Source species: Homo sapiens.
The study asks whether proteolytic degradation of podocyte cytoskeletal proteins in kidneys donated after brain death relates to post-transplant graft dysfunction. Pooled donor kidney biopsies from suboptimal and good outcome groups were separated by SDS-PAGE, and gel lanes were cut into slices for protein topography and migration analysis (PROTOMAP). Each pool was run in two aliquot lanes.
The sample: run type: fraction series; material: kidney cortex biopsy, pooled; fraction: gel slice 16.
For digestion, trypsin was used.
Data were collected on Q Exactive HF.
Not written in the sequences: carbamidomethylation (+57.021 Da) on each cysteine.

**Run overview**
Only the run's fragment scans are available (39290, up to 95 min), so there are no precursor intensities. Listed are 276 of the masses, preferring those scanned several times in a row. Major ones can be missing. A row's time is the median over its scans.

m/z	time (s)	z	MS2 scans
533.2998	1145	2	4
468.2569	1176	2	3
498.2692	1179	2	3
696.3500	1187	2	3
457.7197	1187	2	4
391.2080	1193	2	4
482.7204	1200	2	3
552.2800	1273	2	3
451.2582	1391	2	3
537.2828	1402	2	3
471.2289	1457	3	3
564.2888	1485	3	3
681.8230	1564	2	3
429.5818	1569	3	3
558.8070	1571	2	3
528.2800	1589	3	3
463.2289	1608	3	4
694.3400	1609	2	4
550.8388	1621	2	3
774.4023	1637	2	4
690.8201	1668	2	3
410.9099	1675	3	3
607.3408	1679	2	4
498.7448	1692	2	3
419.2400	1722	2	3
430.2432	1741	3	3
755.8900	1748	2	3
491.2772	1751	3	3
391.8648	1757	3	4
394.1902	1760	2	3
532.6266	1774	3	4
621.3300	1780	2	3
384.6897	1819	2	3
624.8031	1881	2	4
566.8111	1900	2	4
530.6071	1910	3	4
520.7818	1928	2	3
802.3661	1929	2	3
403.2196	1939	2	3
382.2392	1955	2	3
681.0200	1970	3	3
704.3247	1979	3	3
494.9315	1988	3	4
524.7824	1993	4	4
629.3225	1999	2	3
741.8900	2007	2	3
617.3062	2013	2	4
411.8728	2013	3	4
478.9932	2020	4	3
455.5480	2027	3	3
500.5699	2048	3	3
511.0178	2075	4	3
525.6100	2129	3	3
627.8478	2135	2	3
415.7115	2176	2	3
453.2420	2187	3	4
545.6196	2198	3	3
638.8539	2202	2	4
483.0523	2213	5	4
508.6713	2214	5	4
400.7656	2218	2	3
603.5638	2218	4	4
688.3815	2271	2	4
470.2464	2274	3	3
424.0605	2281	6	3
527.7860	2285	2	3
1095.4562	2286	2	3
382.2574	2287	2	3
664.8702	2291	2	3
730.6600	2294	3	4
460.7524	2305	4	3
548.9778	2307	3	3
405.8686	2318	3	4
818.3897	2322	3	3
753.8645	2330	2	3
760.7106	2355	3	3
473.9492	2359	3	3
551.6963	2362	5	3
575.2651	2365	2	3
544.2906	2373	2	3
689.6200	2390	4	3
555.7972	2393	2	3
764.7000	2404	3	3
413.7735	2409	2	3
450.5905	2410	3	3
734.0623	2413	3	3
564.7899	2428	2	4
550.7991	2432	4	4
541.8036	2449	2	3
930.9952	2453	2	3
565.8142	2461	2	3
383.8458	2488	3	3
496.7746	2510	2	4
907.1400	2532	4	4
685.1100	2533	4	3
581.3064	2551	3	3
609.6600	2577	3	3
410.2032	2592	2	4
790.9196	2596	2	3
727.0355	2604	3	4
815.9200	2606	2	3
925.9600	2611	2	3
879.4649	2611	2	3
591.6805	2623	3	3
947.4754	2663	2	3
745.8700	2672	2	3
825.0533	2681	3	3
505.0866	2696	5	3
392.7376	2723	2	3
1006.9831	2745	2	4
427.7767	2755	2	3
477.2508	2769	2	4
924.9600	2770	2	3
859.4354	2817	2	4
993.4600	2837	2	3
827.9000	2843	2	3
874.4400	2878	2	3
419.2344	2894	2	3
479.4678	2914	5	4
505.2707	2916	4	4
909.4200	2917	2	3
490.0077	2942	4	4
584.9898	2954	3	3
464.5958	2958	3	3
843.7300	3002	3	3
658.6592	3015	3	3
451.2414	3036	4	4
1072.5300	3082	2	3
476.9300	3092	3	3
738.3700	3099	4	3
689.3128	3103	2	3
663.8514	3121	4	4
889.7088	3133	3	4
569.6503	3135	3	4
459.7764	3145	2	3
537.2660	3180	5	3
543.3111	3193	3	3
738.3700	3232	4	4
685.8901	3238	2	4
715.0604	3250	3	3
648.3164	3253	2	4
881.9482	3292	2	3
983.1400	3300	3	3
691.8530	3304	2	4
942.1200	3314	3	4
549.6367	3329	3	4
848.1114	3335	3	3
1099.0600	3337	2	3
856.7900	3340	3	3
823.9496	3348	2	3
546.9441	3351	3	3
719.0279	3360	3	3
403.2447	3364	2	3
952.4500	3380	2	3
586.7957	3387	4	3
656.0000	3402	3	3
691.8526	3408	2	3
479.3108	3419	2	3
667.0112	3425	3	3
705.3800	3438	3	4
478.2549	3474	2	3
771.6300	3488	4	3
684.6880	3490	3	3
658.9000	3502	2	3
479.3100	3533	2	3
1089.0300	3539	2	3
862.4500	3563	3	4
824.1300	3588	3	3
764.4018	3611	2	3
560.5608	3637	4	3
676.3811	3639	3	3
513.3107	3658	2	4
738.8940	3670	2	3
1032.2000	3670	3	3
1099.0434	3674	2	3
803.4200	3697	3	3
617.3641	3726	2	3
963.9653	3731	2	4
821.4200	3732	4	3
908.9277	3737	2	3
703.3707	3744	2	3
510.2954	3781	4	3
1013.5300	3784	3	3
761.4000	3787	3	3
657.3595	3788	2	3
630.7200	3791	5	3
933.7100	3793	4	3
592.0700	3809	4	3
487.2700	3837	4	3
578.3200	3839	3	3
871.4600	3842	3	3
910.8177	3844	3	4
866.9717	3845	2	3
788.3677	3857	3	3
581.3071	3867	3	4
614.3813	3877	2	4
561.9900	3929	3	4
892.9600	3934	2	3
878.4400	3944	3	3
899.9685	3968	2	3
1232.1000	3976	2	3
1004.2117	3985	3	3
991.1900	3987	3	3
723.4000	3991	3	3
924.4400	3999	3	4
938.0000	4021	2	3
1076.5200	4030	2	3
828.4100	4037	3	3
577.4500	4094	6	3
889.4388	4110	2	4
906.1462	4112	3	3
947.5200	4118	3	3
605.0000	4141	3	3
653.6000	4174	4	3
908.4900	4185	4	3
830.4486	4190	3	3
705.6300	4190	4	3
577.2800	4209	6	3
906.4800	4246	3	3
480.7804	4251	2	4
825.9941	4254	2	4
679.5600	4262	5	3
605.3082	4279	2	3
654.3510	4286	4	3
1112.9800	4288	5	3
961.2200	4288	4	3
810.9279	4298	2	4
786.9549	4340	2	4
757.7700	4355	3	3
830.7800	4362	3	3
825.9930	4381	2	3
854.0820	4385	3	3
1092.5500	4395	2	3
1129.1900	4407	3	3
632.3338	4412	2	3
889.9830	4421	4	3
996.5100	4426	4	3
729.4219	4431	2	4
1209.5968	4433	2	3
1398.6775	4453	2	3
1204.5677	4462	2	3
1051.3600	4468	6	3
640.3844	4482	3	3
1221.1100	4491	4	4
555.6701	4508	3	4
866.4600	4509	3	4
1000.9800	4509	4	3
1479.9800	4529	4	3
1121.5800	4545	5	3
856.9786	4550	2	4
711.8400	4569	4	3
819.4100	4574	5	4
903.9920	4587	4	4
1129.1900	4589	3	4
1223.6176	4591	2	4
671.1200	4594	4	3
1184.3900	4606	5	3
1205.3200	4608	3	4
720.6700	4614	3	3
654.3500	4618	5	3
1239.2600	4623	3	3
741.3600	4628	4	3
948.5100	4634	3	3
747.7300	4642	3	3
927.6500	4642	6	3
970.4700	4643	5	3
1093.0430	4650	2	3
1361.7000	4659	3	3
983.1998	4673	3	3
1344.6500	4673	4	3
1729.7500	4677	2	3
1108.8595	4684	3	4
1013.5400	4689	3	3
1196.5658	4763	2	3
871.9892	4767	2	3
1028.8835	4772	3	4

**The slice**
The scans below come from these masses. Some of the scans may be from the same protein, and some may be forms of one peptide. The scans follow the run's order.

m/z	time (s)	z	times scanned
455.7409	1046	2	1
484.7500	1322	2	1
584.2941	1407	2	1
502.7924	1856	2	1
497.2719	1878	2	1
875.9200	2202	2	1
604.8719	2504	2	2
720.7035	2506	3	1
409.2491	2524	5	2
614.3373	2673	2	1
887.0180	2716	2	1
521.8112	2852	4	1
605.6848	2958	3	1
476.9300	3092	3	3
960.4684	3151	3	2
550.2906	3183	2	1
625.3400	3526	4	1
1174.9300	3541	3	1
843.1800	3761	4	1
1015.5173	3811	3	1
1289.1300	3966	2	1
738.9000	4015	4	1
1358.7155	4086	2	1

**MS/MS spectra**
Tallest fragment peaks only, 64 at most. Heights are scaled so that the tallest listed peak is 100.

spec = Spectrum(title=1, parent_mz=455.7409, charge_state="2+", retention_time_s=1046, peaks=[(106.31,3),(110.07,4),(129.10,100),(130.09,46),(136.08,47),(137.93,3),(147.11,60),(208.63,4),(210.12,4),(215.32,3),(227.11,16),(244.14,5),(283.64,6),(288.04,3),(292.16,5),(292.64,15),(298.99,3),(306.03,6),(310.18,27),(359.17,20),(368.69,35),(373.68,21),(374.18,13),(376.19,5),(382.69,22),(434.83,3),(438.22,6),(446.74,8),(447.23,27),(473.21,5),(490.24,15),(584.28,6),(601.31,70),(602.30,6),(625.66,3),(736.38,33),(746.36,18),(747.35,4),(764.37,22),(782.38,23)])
Fragment matches: 147.11 = y1+ +K | 310.18 = y2+ +Y | 244.14 = b2+ +SR | 359.17 = b3+ +D | 473.21 = b4+ +N | 601.31 = b5+ +K | 764.37 = b6+ +Y | 382.69 = b6++ | 129.10 = y1-H2O+ | 130.09 = y1-NH3+ | 227.11 = b2-NH3+ | 584.28 = b5-NH3+ | 292.64 = b5-NH3++ | 746.36 = b6-H2O+ | 747.35 = b6-NH3+ | 373.68 = b6-H2O++ | 736.38 = a6+ | 446.74 = precursor-H2O++ | 447.23 = precursor-NH3++ | 136.08 = imm Y
Call: SRDNKYK (95%)
Protein: Quinone oxidoreductase PIG3 (TP53I3, Q53FA7)

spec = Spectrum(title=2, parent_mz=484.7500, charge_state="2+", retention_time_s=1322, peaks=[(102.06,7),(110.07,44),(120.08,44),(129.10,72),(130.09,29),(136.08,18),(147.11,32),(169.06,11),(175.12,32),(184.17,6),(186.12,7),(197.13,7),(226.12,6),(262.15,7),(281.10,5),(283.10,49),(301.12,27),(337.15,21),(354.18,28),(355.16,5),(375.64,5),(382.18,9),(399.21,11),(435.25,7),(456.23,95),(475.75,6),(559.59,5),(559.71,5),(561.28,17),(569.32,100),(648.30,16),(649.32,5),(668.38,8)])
Fragment matches: 175.12 = y1+ +R | 262.15 = y2+ +S | 399.21 = y3+ +H | 456.23 = y4+ +G | 569.32 = y5+ +L | 668.38 = y6+ +V | 301.12 = b3+ +EGN | 354.18 = b7++ | 169.06 = b2-H2O+ | 283.10 = b3-H2O+ | 382.18 = b4-H2O+ | 102.06 = a1+ | 475.75 = precursor-H2O++ | 110.07 = imm H
Call: EGNVLGHSR (99%)
Protein: Sideroflexin-4 (SFXN4, Q6P4A7)

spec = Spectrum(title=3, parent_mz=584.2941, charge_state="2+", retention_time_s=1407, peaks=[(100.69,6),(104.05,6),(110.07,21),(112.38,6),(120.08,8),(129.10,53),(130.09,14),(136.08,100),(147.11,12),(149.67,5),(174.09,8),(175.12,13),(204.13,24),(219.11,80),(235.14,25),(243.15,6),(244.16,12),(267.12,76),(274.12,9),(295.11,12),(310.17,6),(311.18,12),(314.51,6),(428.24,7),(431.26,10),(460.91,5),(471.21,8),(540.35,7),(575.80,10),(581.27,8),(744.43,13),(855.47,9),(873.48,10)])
Fragment matches: 147.11 = y1+ +K | 204.13 = y2+ +G | 431.26 = y4+ +NI | 744.43 = y7+ +ANK | 873.48 = y8+ +E | 295.11 = b2+ +YM | 129.10 = y1-H2O+ | 130.09 = y1-NH3+ | 855.47 = y8-H2O+ | 428.24 = y8-H2O++ | 267.12 = a2+ | 243.15 = int. NK | 104.05 = imm M | 136.08 = imm Y
Call: YMEANKNIGK (99%)
Protein: Quinone oxidoreductase PIG3 (TP53I3, Q53FA7)

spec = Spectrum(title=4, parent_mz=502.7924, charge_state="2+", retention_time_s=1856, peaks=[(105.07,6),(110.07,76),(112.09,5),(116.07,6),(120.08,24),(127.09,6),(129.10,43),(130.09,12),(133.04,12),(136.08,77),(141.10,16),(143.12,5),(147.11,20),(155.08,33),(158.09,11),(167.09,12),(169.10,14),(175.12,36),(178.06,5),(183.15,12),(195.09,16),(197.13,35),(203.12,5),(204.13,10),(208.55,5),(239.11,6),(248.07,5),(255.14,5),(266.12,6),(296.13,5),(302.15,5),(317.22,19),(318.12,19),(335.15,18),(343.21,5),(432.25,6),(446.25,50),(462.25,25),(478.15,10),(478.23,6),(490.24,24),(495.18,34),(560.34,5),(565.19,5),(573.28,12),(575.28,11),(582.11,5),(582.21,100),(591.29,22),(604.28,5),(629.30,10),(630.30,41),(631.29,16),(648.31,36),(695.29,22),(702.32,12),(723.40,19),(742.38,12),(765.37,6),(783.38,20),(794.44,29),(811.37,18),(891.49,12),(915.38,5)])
Fragment matches: 147.11 = y1+ +K | 204.13 = y2+ +G | 317.22 = y3+ +L | 432.25 = y4+ +D | 560.34 = y5+ +K | 723.40 = y6+ +Y | 794.44 = y7+ +A | 891.49 = y8+ +P | 446.25 = y8++ | 129.10 = y1-H2O+ | 130.09 = y1-NH3+ | 183.15 = a2+ | 478.23 = int. AYKD | 575.28 = int. PAYKD | 136.08 = imm Y
Call: LPAYKDLGK (99%)
Protein: Large ribosomal subunit protein uL3m (MRPL3, P09001)

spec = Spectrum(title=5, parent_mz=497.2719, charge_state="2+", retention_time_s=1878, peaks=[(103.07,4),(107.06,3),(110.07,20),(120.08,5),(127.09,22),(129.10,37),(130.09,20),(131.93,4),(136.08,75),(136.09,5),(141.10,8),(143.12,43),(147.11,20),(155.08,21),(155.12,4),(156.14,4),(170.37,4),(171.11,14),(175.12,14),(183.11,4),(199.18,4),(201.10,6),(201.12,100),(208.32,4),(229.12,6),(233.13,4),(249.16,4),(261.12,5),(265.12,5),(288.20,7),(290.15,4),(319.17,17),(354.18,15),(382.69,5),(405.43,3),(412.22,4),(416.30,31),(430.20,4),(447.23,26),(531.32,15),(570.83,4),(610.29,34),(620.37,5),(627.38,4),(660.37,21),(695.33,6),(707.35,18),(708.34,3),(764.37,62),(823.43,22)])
Fragment matches: 147.11 = y1+ +K | 416.30 = y3+ +IR | 531.32 = y4+ +D | 660.37 = y5+ +E | 823.43 = y6+ +Y | 412.22 = y6++ | 171.11 = b2+ +GL | 129.10 = y1-H2O+ | 130.09 = y1-NH3+ | 143.12 = a2+ | 136.08 = imm Y
Call: GLYEDIRK (98%)
Protein: All trans-polyprenyl-diphosphate synthase PDSS1 (PDSS1, Q5T2R2)

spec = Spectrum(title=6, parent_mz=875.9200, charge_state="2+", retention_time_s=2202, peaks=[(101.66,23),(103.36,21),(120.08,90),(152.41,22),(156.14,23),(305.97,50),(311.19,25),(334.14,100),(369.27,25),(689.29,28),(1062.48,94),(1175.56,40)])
Fragment matches: 1062.48 = y9+ | 1175.56 = y10+ +L | 334.14 = b3+ +GEF | 120.08 = imm F
Call: GEFLQLGSKENENER as its M+1 isotope (55%); or GEFLQ[+0.9840]LGSKENENER (5%)
Protein: All trans-polyprenyl-diphosphate synthase PDSS1 (PDSS1, Q5T2R2), if the peptide is right

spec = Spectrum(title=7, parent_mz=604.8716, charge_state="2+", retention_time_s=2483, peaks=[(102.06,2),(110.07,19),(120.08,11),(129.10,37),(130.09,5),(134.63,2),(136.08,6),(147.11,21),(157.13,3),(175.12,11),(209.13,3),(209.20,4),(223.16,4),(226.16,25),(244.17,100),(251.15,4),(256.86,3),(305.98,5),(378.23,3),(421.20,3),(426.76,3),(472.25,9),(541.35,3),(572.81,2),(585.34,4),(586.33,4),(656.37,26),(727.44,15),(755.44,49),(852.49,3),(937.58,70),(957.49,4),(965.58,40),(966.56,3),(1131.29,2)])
Fragment matches: 147.11 = y1+ +K | 244.17 = y2+ +P | 472.25 = b4+ | 585.34 = b5+ +I | 656.37 = b6+ +A | 755.44 = b7+ +V | 378.23 = b7++ | 852.49 = b8+ +P | 426.76 = b8++ | 965.58 = b9+ +I | 129.10 = y1-H2O+ | 130.09 = y1-NH3+ | 226.16 = y2-H2O+ | 727.44 = a7+ | 937.58 = a9+
Call: LRSDIAVPIPK (99%)
Protein: Quinone oxidoreductase (CRYZ, Q08257)

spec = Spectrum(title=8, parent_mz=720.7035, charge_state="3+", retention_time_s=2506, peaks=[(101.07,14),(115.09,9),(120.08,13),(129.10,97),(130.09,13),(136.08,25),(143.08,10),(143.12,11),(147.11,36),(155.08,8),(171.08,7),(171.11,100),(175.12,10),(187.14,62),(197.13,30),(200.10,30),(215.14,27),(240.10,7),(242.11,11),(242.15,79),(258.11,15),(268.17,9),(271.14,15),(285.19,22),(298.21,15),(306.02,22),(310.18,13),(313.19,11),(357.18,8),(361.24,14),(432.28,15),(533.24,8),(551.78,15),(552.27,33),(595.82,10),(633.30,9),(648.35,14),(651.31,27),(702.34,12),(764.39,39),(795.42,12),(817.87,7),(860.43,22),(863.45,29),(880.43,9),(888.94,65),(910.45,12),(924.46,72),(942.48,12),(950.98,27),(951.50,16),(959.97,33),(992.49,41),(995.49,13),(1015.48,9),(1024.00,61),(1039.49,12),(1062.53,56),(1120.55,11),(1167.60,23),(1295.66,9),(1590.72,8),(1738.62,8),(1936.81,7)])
Fragment matches: 147.11 = y1+ +K | 361.24 = y3+ +TL | 432.28 = y4+ +A | 648.35 = y6+ +SE | 795.42 = y7+ +F | 910.45 = y8+ +D | 1039.49 = y9+ +E | 1167.60 = y10+ +K | 860.43 = y14++ | 888.94 = y15++ +G | 924.46 = y16++ +A | 959.97 = y17++ +A | 995.49 = y18++ +A | 1024.00 = y19++ +G | 171.11 = b2+ +LG | 242.15 = b3+ +A | 313.19 = b4+ +A | 950.98 = b18++ | 129.10 = y1-H2O+ | 130.09 = y1-NH3+ | 880.43 = y15-NH3++ | 1015.48 = y19-NH3++ | 143.12 = a2+ | 285.19 = a4+ | 115.09 = int. AA-CO | 143.08 = int. AA | 187.14 = int. TL-CO | 197.13 = int. TL-H2O | 200.10 = int. GAA | 215.14 = int. TL | 271.14 = int. GAAA | 120.08 = imm F | 136.08 = imm Y
Call: LGAAAGFNYKKEDFSEATLK (99%)
Protein: Quinone oxidoreductase PIG3 (TP53I3, Q53FA7)

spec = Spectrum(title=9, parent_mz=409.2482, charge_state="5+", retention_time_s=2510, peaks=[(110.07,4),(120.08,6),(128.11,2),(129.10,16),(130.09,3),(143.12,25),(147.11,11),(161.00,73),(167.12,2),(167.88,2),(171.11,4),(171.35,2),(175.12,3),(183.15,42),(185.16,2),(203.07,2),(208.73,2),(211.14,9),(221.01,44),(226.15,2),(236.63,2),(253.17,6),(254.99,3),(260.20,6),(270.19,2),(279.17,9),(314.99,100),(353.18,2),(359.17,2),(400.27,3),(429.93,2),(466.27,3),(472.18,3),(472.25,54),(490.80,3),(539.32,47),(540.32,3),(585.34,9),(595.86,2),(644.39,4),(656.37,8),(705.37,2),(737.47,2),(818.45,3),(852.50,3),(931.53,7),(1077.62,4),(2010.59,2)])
Against scan 7, the neutral mass is about 833.48 Da heavier. Shared peaks include that scan's b4+, b5+, b6+, b8+ and y1+. Shifted by that mass: that scan's y2+ to 1077.62 (y9+ here).
Fragment matches: 147.11 = y1+ +K | 260.20 = y2+ +I | 737.47 = y6+ | 490.80 = y8++ +KD | 1077.62 = y9+ +P | 539.32 = y9++ | 644.39 = y11++ +PI | 429.93 = y11+++ | 270.19 = b2+ +LR | 472.25 = b4+ +SD | 236.63 = b4++ | 585.34 = b5+ +I | 656.37 = b6+ +A | 852.50 = b8+ +VP | 595.86 = b11++ +IPK | 129.10 = y1-H2O+ | 130.09 = y1-NH3+ | 253.17 = b2-NH3+ | 705.37 = int. PKDHQV | 110.07 = imm H
Call: LRSDIAVPIPKDHQVLIK (99%)
Protein: Quinone oxidoreductase (CRYZ, Q08257)

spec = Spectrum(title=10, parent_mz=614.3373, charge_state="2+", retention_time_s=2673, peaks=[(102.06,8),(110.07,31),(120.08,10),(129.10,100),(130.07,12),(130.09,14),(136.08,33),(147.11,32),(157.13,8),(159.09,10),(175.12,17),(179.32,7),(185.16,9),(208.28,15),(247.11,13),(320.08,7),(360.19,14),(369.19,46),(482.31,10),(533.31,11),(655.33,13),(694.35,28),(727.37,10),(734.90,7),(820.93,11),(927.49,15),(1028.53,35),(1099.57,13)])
Fragment matches: 175.12 = y1+ +R | 727.37 = y5+ | 927.49 = y7+ +SI | 1028.53 = y8+ +T | 1099.57 = y9+ +A | 102.06 = imm E | 120.08 = imm F | 136.08 = imm Y
Call: KATSILEFYR (90%)
Protein: Large ribosomal subunit protein uL3m (MRPL3, P09001)

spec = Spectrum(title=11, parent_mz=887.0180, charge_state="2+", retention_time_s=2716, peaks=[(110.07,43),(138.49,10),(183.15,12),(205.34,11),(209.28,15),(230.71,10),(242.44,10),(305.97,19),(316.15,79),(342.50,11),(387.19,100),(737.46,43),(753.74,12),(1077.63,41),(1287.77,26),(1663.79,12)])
Relative to scan 9, the neutral mass is about 269.18 Da lighter. The peaks in common include scan 9's y6+ and y9+. Moved by the same mass: scan 9's b5+ to 316.15 (b3+ here), b6+ to 387.19 (b4+ here).
Fragment matches: 737.46 = y6+ | 1077.63 = y9+ +PKD | 1287.77 = y11+ +PI | 316.15 = b3+ +SDI | 387.19 = b4+ +A | 110.07 = imm H
Call: SDIAVPIPKDHQVLIK (90%)
Protein: Quinone oxidoreductase (CRYZ, Q08257)

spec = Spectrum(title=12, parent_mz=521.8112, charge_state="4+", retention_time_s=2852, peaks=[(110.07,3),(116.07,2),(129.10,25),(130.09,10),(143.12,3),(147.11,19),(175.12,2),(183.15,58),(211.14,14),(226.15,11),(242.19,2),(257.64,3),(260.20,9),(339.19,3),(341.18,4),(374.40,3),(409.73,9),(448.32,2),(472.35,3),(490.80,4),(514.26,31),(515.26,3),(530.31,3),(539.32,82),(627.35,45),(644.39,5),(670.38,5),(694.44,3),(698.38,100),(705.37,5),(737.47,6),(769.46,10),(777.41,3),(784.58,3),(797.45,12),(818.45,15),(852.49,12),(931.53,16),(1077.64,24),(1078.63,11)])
Relative to scan 9, the neutral mass is about 42.01 Da heavier. Shared peaks include that scan's y1+, y2+, y6+, y8++, y9+, y9++ and y11++. Shifted by that mass, divided by the ion's charge: scan 9's b4+ to 514.26, b4++ to 257.64, b5+ to 627.35, b6+ to 698.38.
Fragment matches: 147.11 = y1+ +K | 260.20 = y2+ +I | 472.35 = y4+ +VL | 737.47 = y6+ +HQ | 852.49 = y7+ +D | 490.80 = y8++ +K | 1077.64 = y9+ +P | 539.32 = y9++ | 644.39 = y11++ +PI | 514.26 = b4+ | 257.64 = b4++ | 627.35 = b5+ +I | 698.38 = b6+ +A | 797.45 = b7+ +V | 129.10 = y1-H2O+ | 130.09 = y1-NH3+ | 242.19 = y2-H2O+ | 530.31 = y9-H2O++ | 341.18 = b6-NH3++ | 670.38 = a6+ | 769.46 = a7+ | 183.15 = int. PI-CO | 211.14 = int. PI | 226.15 = int. PK | 705.37 = int. PKDHQV | 110.07 = imm H
Call: [+42.0106]-LRSDIAVPIPKDHQVLIK (85%)
Protein: Quinone oxidoreductase (CRYZ, Q08257)

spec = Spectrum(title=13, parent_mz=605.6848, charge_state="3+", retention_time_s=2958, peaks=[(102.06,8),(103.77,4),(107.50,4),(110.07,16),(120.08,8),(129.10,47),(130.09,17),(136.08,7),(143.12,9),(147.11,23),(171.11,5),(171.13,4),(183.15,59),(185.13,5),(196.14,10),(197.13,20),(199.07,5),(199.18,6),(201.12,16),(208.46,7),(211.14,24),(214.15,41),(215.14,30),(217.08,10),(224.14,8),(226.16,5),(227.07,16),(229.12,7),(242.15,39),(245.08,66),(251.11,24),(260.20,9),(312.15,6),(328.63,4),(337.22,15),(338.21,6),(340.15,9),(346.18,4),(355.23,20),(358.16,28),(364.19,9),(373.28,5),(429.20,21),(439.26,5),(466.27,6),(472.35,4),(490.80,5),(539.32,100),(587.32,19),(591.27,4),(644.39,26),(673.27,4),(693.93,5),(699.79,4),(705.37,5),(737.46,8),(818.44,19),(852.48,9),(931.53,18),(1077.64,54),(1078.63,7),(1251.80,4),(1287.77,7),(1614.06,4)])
Relative to scan 11, this peptide measures about 42.01 Da heavier. Shared peaks include scan 11's y6+, y9+ and y11+. Shifted by that mass: that scan's b3+ to 358.16, b4+ to 429.20.
Fragment matches: 147.11 = y1+ +K | 260.20 = y2+ +I | 373.28 = y3+ +L | 472.35 = y4+ +V | 737.46 = y6+ +HQ | 490.80 = y8++ +KD | 1077.64 = y9+ +P | 539.32 = y9++ | 1287.77 = y11+ +PI | 644.39 = y11++ | 693.93 = y12++ +V | 245.08 = b2+ +[+42.0106]-SD | 358.16 = b3+ +I | 429.20 = b4+ +A | 129.10 = y1-H2O+ | 130.09 = y1-NH3+ | 227.07 = b2-H2O+ | 340.15 = b3-H2O+ | 102.06 = a1+ | 217.08 = a2+ | 143.12 = int. AV-CO | 171.11 = int. AV | 183.15 = int. PI-CO | 185.13 = int. IA | 197.13 = int. VP | 201.12 = int. DI-CO | 211.14 = int. PI | 226.16 = int. PK | 229.12 = int. DI | 705.37 = int. PKDHQV | 110.07 = imm H
Call: [+42.0106]-SDIAVPIPKDHQVLIK (85%)
Protein: Quinone oxidoreductase (CRYZ, Q08257)

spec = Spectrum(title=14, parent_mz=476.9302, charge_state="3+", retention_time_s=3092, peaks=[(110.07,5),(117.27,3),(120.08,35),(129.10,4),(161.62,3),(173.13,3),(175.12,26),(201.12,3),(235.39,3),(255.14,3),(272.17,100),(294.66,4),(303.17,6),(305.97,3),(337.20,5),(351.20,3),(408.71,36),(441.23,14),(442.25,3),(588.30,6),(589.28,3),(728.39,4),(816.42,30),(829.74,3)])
Fragment matches: 175.12 = y1+ +R | 272.17 = y2+ +P | 728.39 = y6+ | 441.23 = b3+ +FRH | 588.30 = b4+ +F | 294.66 = b4++ | 351.20 = b5++ +L | 816.42 = b6+ +D | 408.71 = b6++ | 255.14 = y2-NH3+ | 110.07 = imm H | 120.08 = imm F
Call: FRHFLDIIDPR (99%)
Protein: Sideroflexin-5 (SFXN5, Q8TD22)

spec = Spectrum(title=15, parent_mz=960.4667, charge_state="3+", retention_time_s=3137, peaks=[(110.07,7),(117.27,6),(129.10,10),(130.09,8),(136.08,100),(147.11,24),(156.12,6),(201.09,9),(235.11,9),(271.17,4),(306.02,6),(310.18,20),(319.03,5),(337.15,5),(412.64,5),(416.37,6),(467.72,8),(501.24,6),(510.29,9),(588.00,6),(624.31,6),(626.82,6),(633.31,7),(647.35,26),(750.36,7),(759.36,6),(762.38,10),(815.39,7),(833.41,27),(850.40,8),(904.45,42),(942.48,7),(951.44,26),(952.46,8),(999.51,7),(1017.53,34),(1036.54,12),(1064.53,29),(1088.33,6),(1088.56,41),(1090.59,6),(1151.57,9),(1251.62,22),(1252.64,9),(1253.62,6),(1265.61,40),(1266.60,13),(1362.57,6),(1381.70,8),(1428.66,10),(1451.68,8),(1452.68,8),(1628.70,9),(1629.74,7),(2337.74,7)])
Fragment matches: 147.11 = y1+ +K | 310.18 = y2+ +Y | 510.29 = y4+ +TV | 647.35 = y5+ +H | 762.38 = y6+ +D | 833.41 = y7+ +A | 904.45 = y8+ +A | 1017.53 = y9+ +L | 1088.56 = y10+ +A | 1251.62 = y11+ +Y | 1451.68 = y13+ +AE | 850.40 = b8+ | 951.44 = b9+ +T | 1064.53 = b10+ +I | 1151.57 = b11+ +S | 1265.61 = b13+ +GG | 633.31 = b13++ | 1428.66 = b14+ +Y | 750.36 = b15++ +A | 129.10 = y1-H2O+ | 130.09 = y1-NH3+ | 815.39 = y7-H2O+ | 999.51 = y9-H2O+ | 467.72 = b9-NH3++ | 624.31 = b13-H2O++ | 1036.54 = a10+ | 201.09 = int. AE | 235.11 = int. YA | 501.24 = int. HTVY | 110.07 = imm H | 136.08 = imm Y | 1452.68 = y13+ isotope
Call: GDRVFTSSTISGGYAEYALAADHTVYK (99%)
Protein: Quinone oxidoreductase (CRYZ, Q08257)

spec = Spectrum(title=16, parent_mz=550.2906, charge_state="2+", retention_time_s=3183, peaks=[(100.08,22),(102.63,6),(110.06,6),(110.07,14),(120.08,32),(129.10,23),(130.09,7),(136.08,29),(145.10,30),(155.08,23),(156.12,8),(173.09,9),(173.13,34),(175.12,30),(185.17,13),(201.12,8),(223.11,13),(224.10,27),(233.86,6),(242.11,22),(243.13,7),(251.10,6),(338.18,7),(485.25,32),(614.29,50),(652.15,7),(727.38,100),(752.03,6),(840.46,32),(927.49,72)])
Compared with scan 10, this peptide measures about 128.09 Da lighter. The peaks in common include that scan's y1+, y5+ and y7+.
Fragment matches: 175.12 = y1+ +R | 338.18 = y2+ +Y | 485.25 = y3+ +F | 614.29 = y4+ +E | 727.38 = y5+ +L | 840.46 = y6+ +I | 927.49 = y7+ +S | 173.09 = b2+ +AT | 155.08 = b2-H2O+ | 242.11 = b3-H2O+ | 145.10 = a2+ | 173.13 = int. SI-CO | 201.12 = int. SI | 243.13 = int. LE | 120.08 = imm F | 136.08 = imm Y
Call: ATSILEFYR (99%)
Protein: Large ribosomal subunit protein uL3m (MRPL3, P09001)

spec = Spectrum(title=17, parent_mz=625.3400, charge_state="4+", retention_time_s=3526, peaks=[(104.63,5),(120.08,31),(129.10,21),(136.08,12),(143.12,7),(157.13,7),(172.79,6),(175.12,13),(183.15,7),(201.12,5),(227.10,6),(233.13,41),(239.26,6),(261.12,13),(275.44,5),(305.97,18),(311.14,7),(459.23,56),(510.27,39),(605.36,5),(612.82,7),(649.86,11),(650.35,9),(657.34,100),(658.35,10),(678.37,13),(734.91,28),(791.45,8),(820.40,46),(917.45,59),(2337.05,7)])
Fragment matches: 175.12 = y1+ +R | 510.27 = y4+ +TAY | 657.34 = y5+ +F | 820.40 = y6+ +Y | 917.45 = y7+ +P | 459.23 = y7++ | 649.86 = b12++ | 734.91 = b14++ +IG | 791.45 = b15++ +I | 183.15 = a2+ | 227.10 = int. PE | 233.13 = int. PY-CO | 261.12 = int. PY | 311.14 = int. YF | 120.08 = imm F | 136.08 = imm Y
Call: LPEKLDFKQGAAIGIPYFTAYR (90%)
Protein: Quinone oxidoreductase (CRYZ, Q08257)

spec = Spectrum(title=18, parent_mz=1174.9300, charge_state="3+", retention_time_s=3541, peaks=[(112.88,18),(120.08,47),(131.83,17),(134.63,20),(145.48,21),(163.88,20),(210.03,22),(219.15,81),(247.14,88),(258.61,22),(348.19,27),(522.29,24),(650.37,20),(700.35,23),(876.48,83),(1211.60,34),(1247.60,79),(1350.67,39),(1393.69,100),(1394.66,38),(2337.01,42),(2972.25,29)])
Fragment matches: 522.29 = y4+ | 876.48 = y7+ +PEK | 1393.69 = y25++ | 247.14 = b2+ +VF | 348.19 = b3+ +T | 219.15 = a2+ | 120.08 = imm F
Call: VFTSSTISGGYAEYALAADHTVYKLPEKLDFK as its M+1 isotope (60%)
Protein: Quinone oxidoreductase (CRYZ, Q08257), if the peptide is right

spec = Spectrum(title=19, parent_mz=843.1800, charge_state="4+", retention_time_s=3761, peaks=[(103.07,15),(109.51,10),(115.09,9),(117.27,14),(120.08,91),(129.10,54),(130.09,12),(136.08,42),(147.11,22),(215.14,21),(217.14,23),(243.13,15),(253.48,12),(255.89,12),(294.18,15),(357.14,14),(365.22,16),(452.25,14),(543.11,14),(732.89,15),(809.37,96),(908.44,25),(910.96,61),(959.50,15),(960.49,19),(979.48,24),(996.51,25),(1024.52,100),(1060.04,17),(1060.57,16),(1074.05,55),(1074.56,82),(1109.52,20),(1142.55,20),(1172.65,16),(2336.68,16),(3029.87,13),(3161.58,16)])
Fragment matches: 147.11 = y1+ +K | 294.18 = y2+ +F | 365.22 = y3+ +A | 452.25 = y4+ +S | 809.37 = y8+ | 908.44 = y9+ +V | 979.48 = y10+ +A | 732.89 = b13++ | 910.96 = b17++ | 960.49 = b18++ +V | 1024.52 = b20++ +AG | 1074.05 = b21++ +V | 1074.56 = b32+++ | 129.10 = y1-H2O+ | 130.09 = y1-NH3+ | 215.14 = int. IE-CO | 243.13 = int. IE | 357.14 = int. PGSD | 120.08 = imm F | 136.08 = imm Y
Call: SGTYSRKPLLPYTPGSDVAGVIEAVGDNASAFK as its M+2 isotope (90%)
Protein: Quinone oxidoreductase (CRYZ, Q08257)

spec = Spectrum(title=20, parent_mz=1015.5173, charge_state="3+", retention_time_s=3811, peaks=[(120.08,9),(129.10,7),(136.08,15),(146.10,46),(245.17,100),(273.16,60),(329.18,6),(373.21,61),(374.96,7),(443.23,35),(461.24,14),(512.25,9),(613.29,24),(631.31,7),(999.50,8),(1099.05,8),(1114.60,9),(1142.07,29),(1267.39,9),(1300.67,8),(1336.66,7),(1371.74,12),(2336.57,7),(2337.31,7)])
Fragment matches: 373.21 = y3+ +PEK | 1114.60 = y9+ | 1300.67 = y11+ +AD | 1371.74 = y12+ +A | 1142.07 = y21++ | 273.16 = b2+ +[+26.0157]-VF | 461.24 = b4+ +TS | 1336.66 = b25++ | 129.10 = y1-H2O+ | 443.23 = b4-H2O+ | 631.31 = b6-H2O+ | 245.17 = a2+ | 120.08 = imm F | 136.08 = imm Y
Call: [+26.0157]-VFTSSTISGGYAEYALAADHTVYKLPEK (40%)
Protein: Quinone oxidoreductase (CRYZ, Q08257), if the peptide is right

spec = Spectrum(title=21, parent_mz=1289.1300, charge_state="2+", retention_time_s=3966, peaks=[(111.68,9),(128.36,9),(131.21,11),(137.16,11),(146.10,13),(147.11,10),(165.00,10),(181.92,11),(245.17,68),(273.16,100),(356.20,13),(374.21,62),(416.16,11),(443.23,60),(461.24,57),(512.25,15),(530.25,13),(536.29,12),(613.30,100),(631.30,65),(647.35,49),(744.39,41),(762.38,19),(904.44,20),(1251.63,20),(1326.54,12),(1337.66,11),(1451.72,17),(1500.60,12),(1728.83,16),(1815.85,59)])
Fragment matches: 147.11 = y1+ +K | 647.35 = y5+ | 762.38 = y6+ +D | 904.44 = y8+ +AA | 1251.63 = y11+ +YAL | 1451.72 = y13+ +AE | 1728.83 = y16+ +GGY | 273.16 = b2+ +[+26.0157]-VF | 374.21 = b3+ +T | 461.24 = b4+ +S | 1815.85 = b18+ | 356.20 = b3-H2O+ | 443.23 = b4-H2O+ | 530.25 = b5-H2O+ | 631.30 = b6-H2O+ | 744.39 = b7-H2O+ | 245.17 = a2+
Call: [+26.0157]-VFTSSTISGGYAEYALAADHTVYK (40%)
Protein: Quinone oxidoreductase (CRYZ, Q08257), if the peptide is right

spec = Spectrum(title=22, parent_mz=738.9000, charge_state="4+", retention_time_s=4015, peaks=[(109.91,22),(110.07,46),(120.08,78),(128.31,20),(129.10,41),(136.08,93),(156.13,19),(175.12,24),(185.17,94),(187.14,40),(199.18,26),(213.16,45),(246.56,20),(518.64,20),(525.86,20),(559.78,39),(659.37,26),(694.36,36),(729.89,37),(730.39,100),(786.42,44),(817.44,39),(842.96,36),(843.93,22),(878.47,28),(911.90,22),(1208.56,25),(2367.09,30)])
Fragment matches: 175.12 = y1+ +R | 659.37 = y5+ | 817.44 = y7+ +SA | 213.16 = b2+ +LV | 694.36 = b12++ | 729.89 = b13++ +A | 786.42 = b14++ +I | 842.96 = b15++ +L | 878.47 = b16++ +A | 185.17 = a2+ | 110.07 = imm H | 136.08 = imm Y | 730.39 = b13++ isotope
Call: LVQPQDRQDAVHAILAYSQSAEELLR as its M+2 isotope (90%)
Protein: Uncharacterized protein C3orf38 (C3orf38, Q5JPI3)

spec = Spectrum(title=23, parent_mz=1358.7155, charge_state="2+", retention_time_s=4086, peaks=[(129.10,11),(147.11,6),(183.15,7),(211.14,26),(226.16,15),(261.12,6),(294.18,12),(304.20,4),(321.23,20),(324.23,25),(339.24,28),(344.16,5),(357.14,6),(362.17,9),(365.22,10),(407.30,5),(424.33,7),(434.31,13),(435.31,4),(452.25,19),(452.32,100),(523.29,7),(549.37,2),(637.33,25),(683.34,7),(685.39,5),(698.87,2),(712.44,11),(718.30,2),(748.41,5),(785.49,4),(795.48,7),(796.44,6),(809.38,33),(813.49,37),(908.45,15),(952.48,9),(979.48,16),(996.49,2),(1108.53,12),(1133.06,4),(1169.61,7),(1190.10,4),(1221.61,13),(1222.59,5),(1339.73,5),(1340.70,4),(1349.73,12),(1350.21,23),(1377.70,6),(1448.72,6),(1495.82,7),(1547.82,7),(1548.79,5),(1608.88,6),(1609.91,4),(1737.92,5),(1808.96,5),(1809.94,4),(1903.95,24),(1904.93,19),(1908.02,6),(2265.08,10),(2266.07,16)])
Fragment matches: 147.11 = y1+ +K | 294.18 = y2+ +F | 365.22 = y3+ +A | 452.25 = y4+ +S | 523.29 = y5+ +A | 637.33 = y6+ +N | 809.38 = y8+ +GD | 908.45 = y9+ +V | 979.48 = y10+ +A | 1108.53 = y11+ +E | 1221.61 = y12+ +I | 1377.70 = y14+ +GV | 1448.72 = y15+ +A | 1547.82 = y16+ +V | 1903.95 = y20+ | 952.48 = y20++ | 2265.08 = y23+ +PYT | 1133.06 = y23++ | 226.16 = b2+ +KP | 339.24 = b3+ +L | 452.32 = b4+ +L | 549.37 = b5+ +P | 712.44 = b6+ +Y | 813.49 = b7+ +T | 1169.61 = b11+ | 1339.73 = b13+ +VA | 698.87 = b14++ +G | 1495.82 = b15+ +V | 748.41 = b15++ | 1608.88 = b16+ +I | 1737.92 = b17+ +E | 1808.96 = b18+ +A | 1908.02 = b19+ +V | 129.10 = y1-H2O+ | 321.23 = b3-H2O+ | 434.31 = b4-H2O+ | 435.31 = b4-NH3+ | 795.48 = b7-H2O+ | 796.44 = b16-NH3++ | 424.33 = a4+ | 785.49 = a7+ | 1349.73 = precursor-H2O++ | 1350.21 = precursor-NH3++ | 183.15 = int. PL-CO | 211.14 = int. PL | 261.12 = int. PY | 324.23 = int. PLL | 344.16 = int. NASA | 357.14 = int. PGSD | 362.17 = int. PYT | 685.39 = int. PLLPYT | 2266.07 = y23+ isotope
Call: KPLLPYTPGSDVAGVIEAVGDNASAFK (99%)
Protein: Quinone oxidoreductase (CRYZ, Q08257)

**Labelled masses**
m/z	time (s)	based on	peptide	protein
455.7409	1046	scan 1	SRDNKYK	TP53I3
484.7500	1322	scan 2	EGNVLGHSR	SFXN4
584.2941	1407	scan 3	YMEANKNIGK	TP53I3
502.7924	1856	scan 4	LPAYKDLGK	MRPL3
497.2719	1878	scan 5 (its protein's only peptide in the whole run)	GLYEDIRK	PDSS1 (rests on one peptide)
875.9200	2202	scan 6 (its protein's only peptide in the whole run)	GEFLQLGSKENENER as its M+1 isotope (uncertain)	PDSS1, if the peptide is right (rests on one peptide)
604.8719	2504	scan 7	LRSDIAVPIPK	CRYZ
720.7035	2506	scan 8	LGAAAGFNYKKEDFSEATLK	TP53I3
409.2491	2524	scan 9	LRSDIAVPIPKDHQVLIK	CRYZ
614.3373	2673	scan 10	KATSILEFYR	MRPL3
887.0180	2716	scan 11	SDIAVPIPKDHQVLIK	CRYZ
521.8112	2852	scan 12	[+42.0106]-LRSDIAVPIPKDHQVLIK	CRYZ
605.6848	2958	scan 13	[+42.0106]-SDIAVPIPKDHQVLIK	CRYZ
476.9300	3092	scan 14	FRHFLDIIDPR	SFXN5
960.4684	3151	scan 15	GDRVFTSSTISGGYAEYALAADHTVYK	CRYZ
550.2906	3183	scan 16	ATSILEFYR	MRPL3
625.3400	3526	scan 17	LPEKLDFKQGAAIGIPYFTAYR	CRYZ
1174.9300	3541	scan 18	VFTSSTISGGYAEYALAADHTVYKLPEKLDFK as its M+1 isotope (uncertain)	CRYZ, if the peptide is right
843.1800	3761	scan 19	SGTYSRKPLLPYTPGSDVAGVIEAVGDNASAFK as its M+2 isotope	CRYZ
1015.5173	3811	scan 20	[+26.0157]-VFTSSTISGGYAEYALAADHTVYKLPEK (only a guess)	CRYZ, if the peptide is right
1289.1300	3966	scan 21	[+26.0157]-VFTSSTISGGYAEYALAADHTVYK (only a guess)	CRYZ, if the peptide is right
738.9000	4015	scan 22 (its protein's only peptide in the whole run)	LVQPQDRQDAVHAILAYSQSAEELLR as its M+2 isotope	C3orf38 (rests on one peptide)
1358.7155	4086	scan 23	KPLLPYTPGSDVAGVIEAVGDNASAFK	CRYZ

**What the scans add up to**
- Scans 1, 3 and 8: 3 peptides of Quinone oxidoreductase PIG3 (TP53I3, Q53FA7). These scans cover residues 184-203, 268-274 and 316-325 of its 332 residues.
- Scans 4, 10 and 16: 3 peptides of Large ribosomal subunit protein uL3m (MRPL3, P09001). These scans cover residues 157-166 and 304-312 of its 348 residues.
- Scans 7, 9, 11, 12, 13, 15, 17, 19 and 23: 7 peptides of Quinone oxidoreductase (CRYZ, Q08257). These scans cover residues 24-41, 56-88 and 90-138 of its 329 residues. Scans 18, 20 and 21 may belong here too.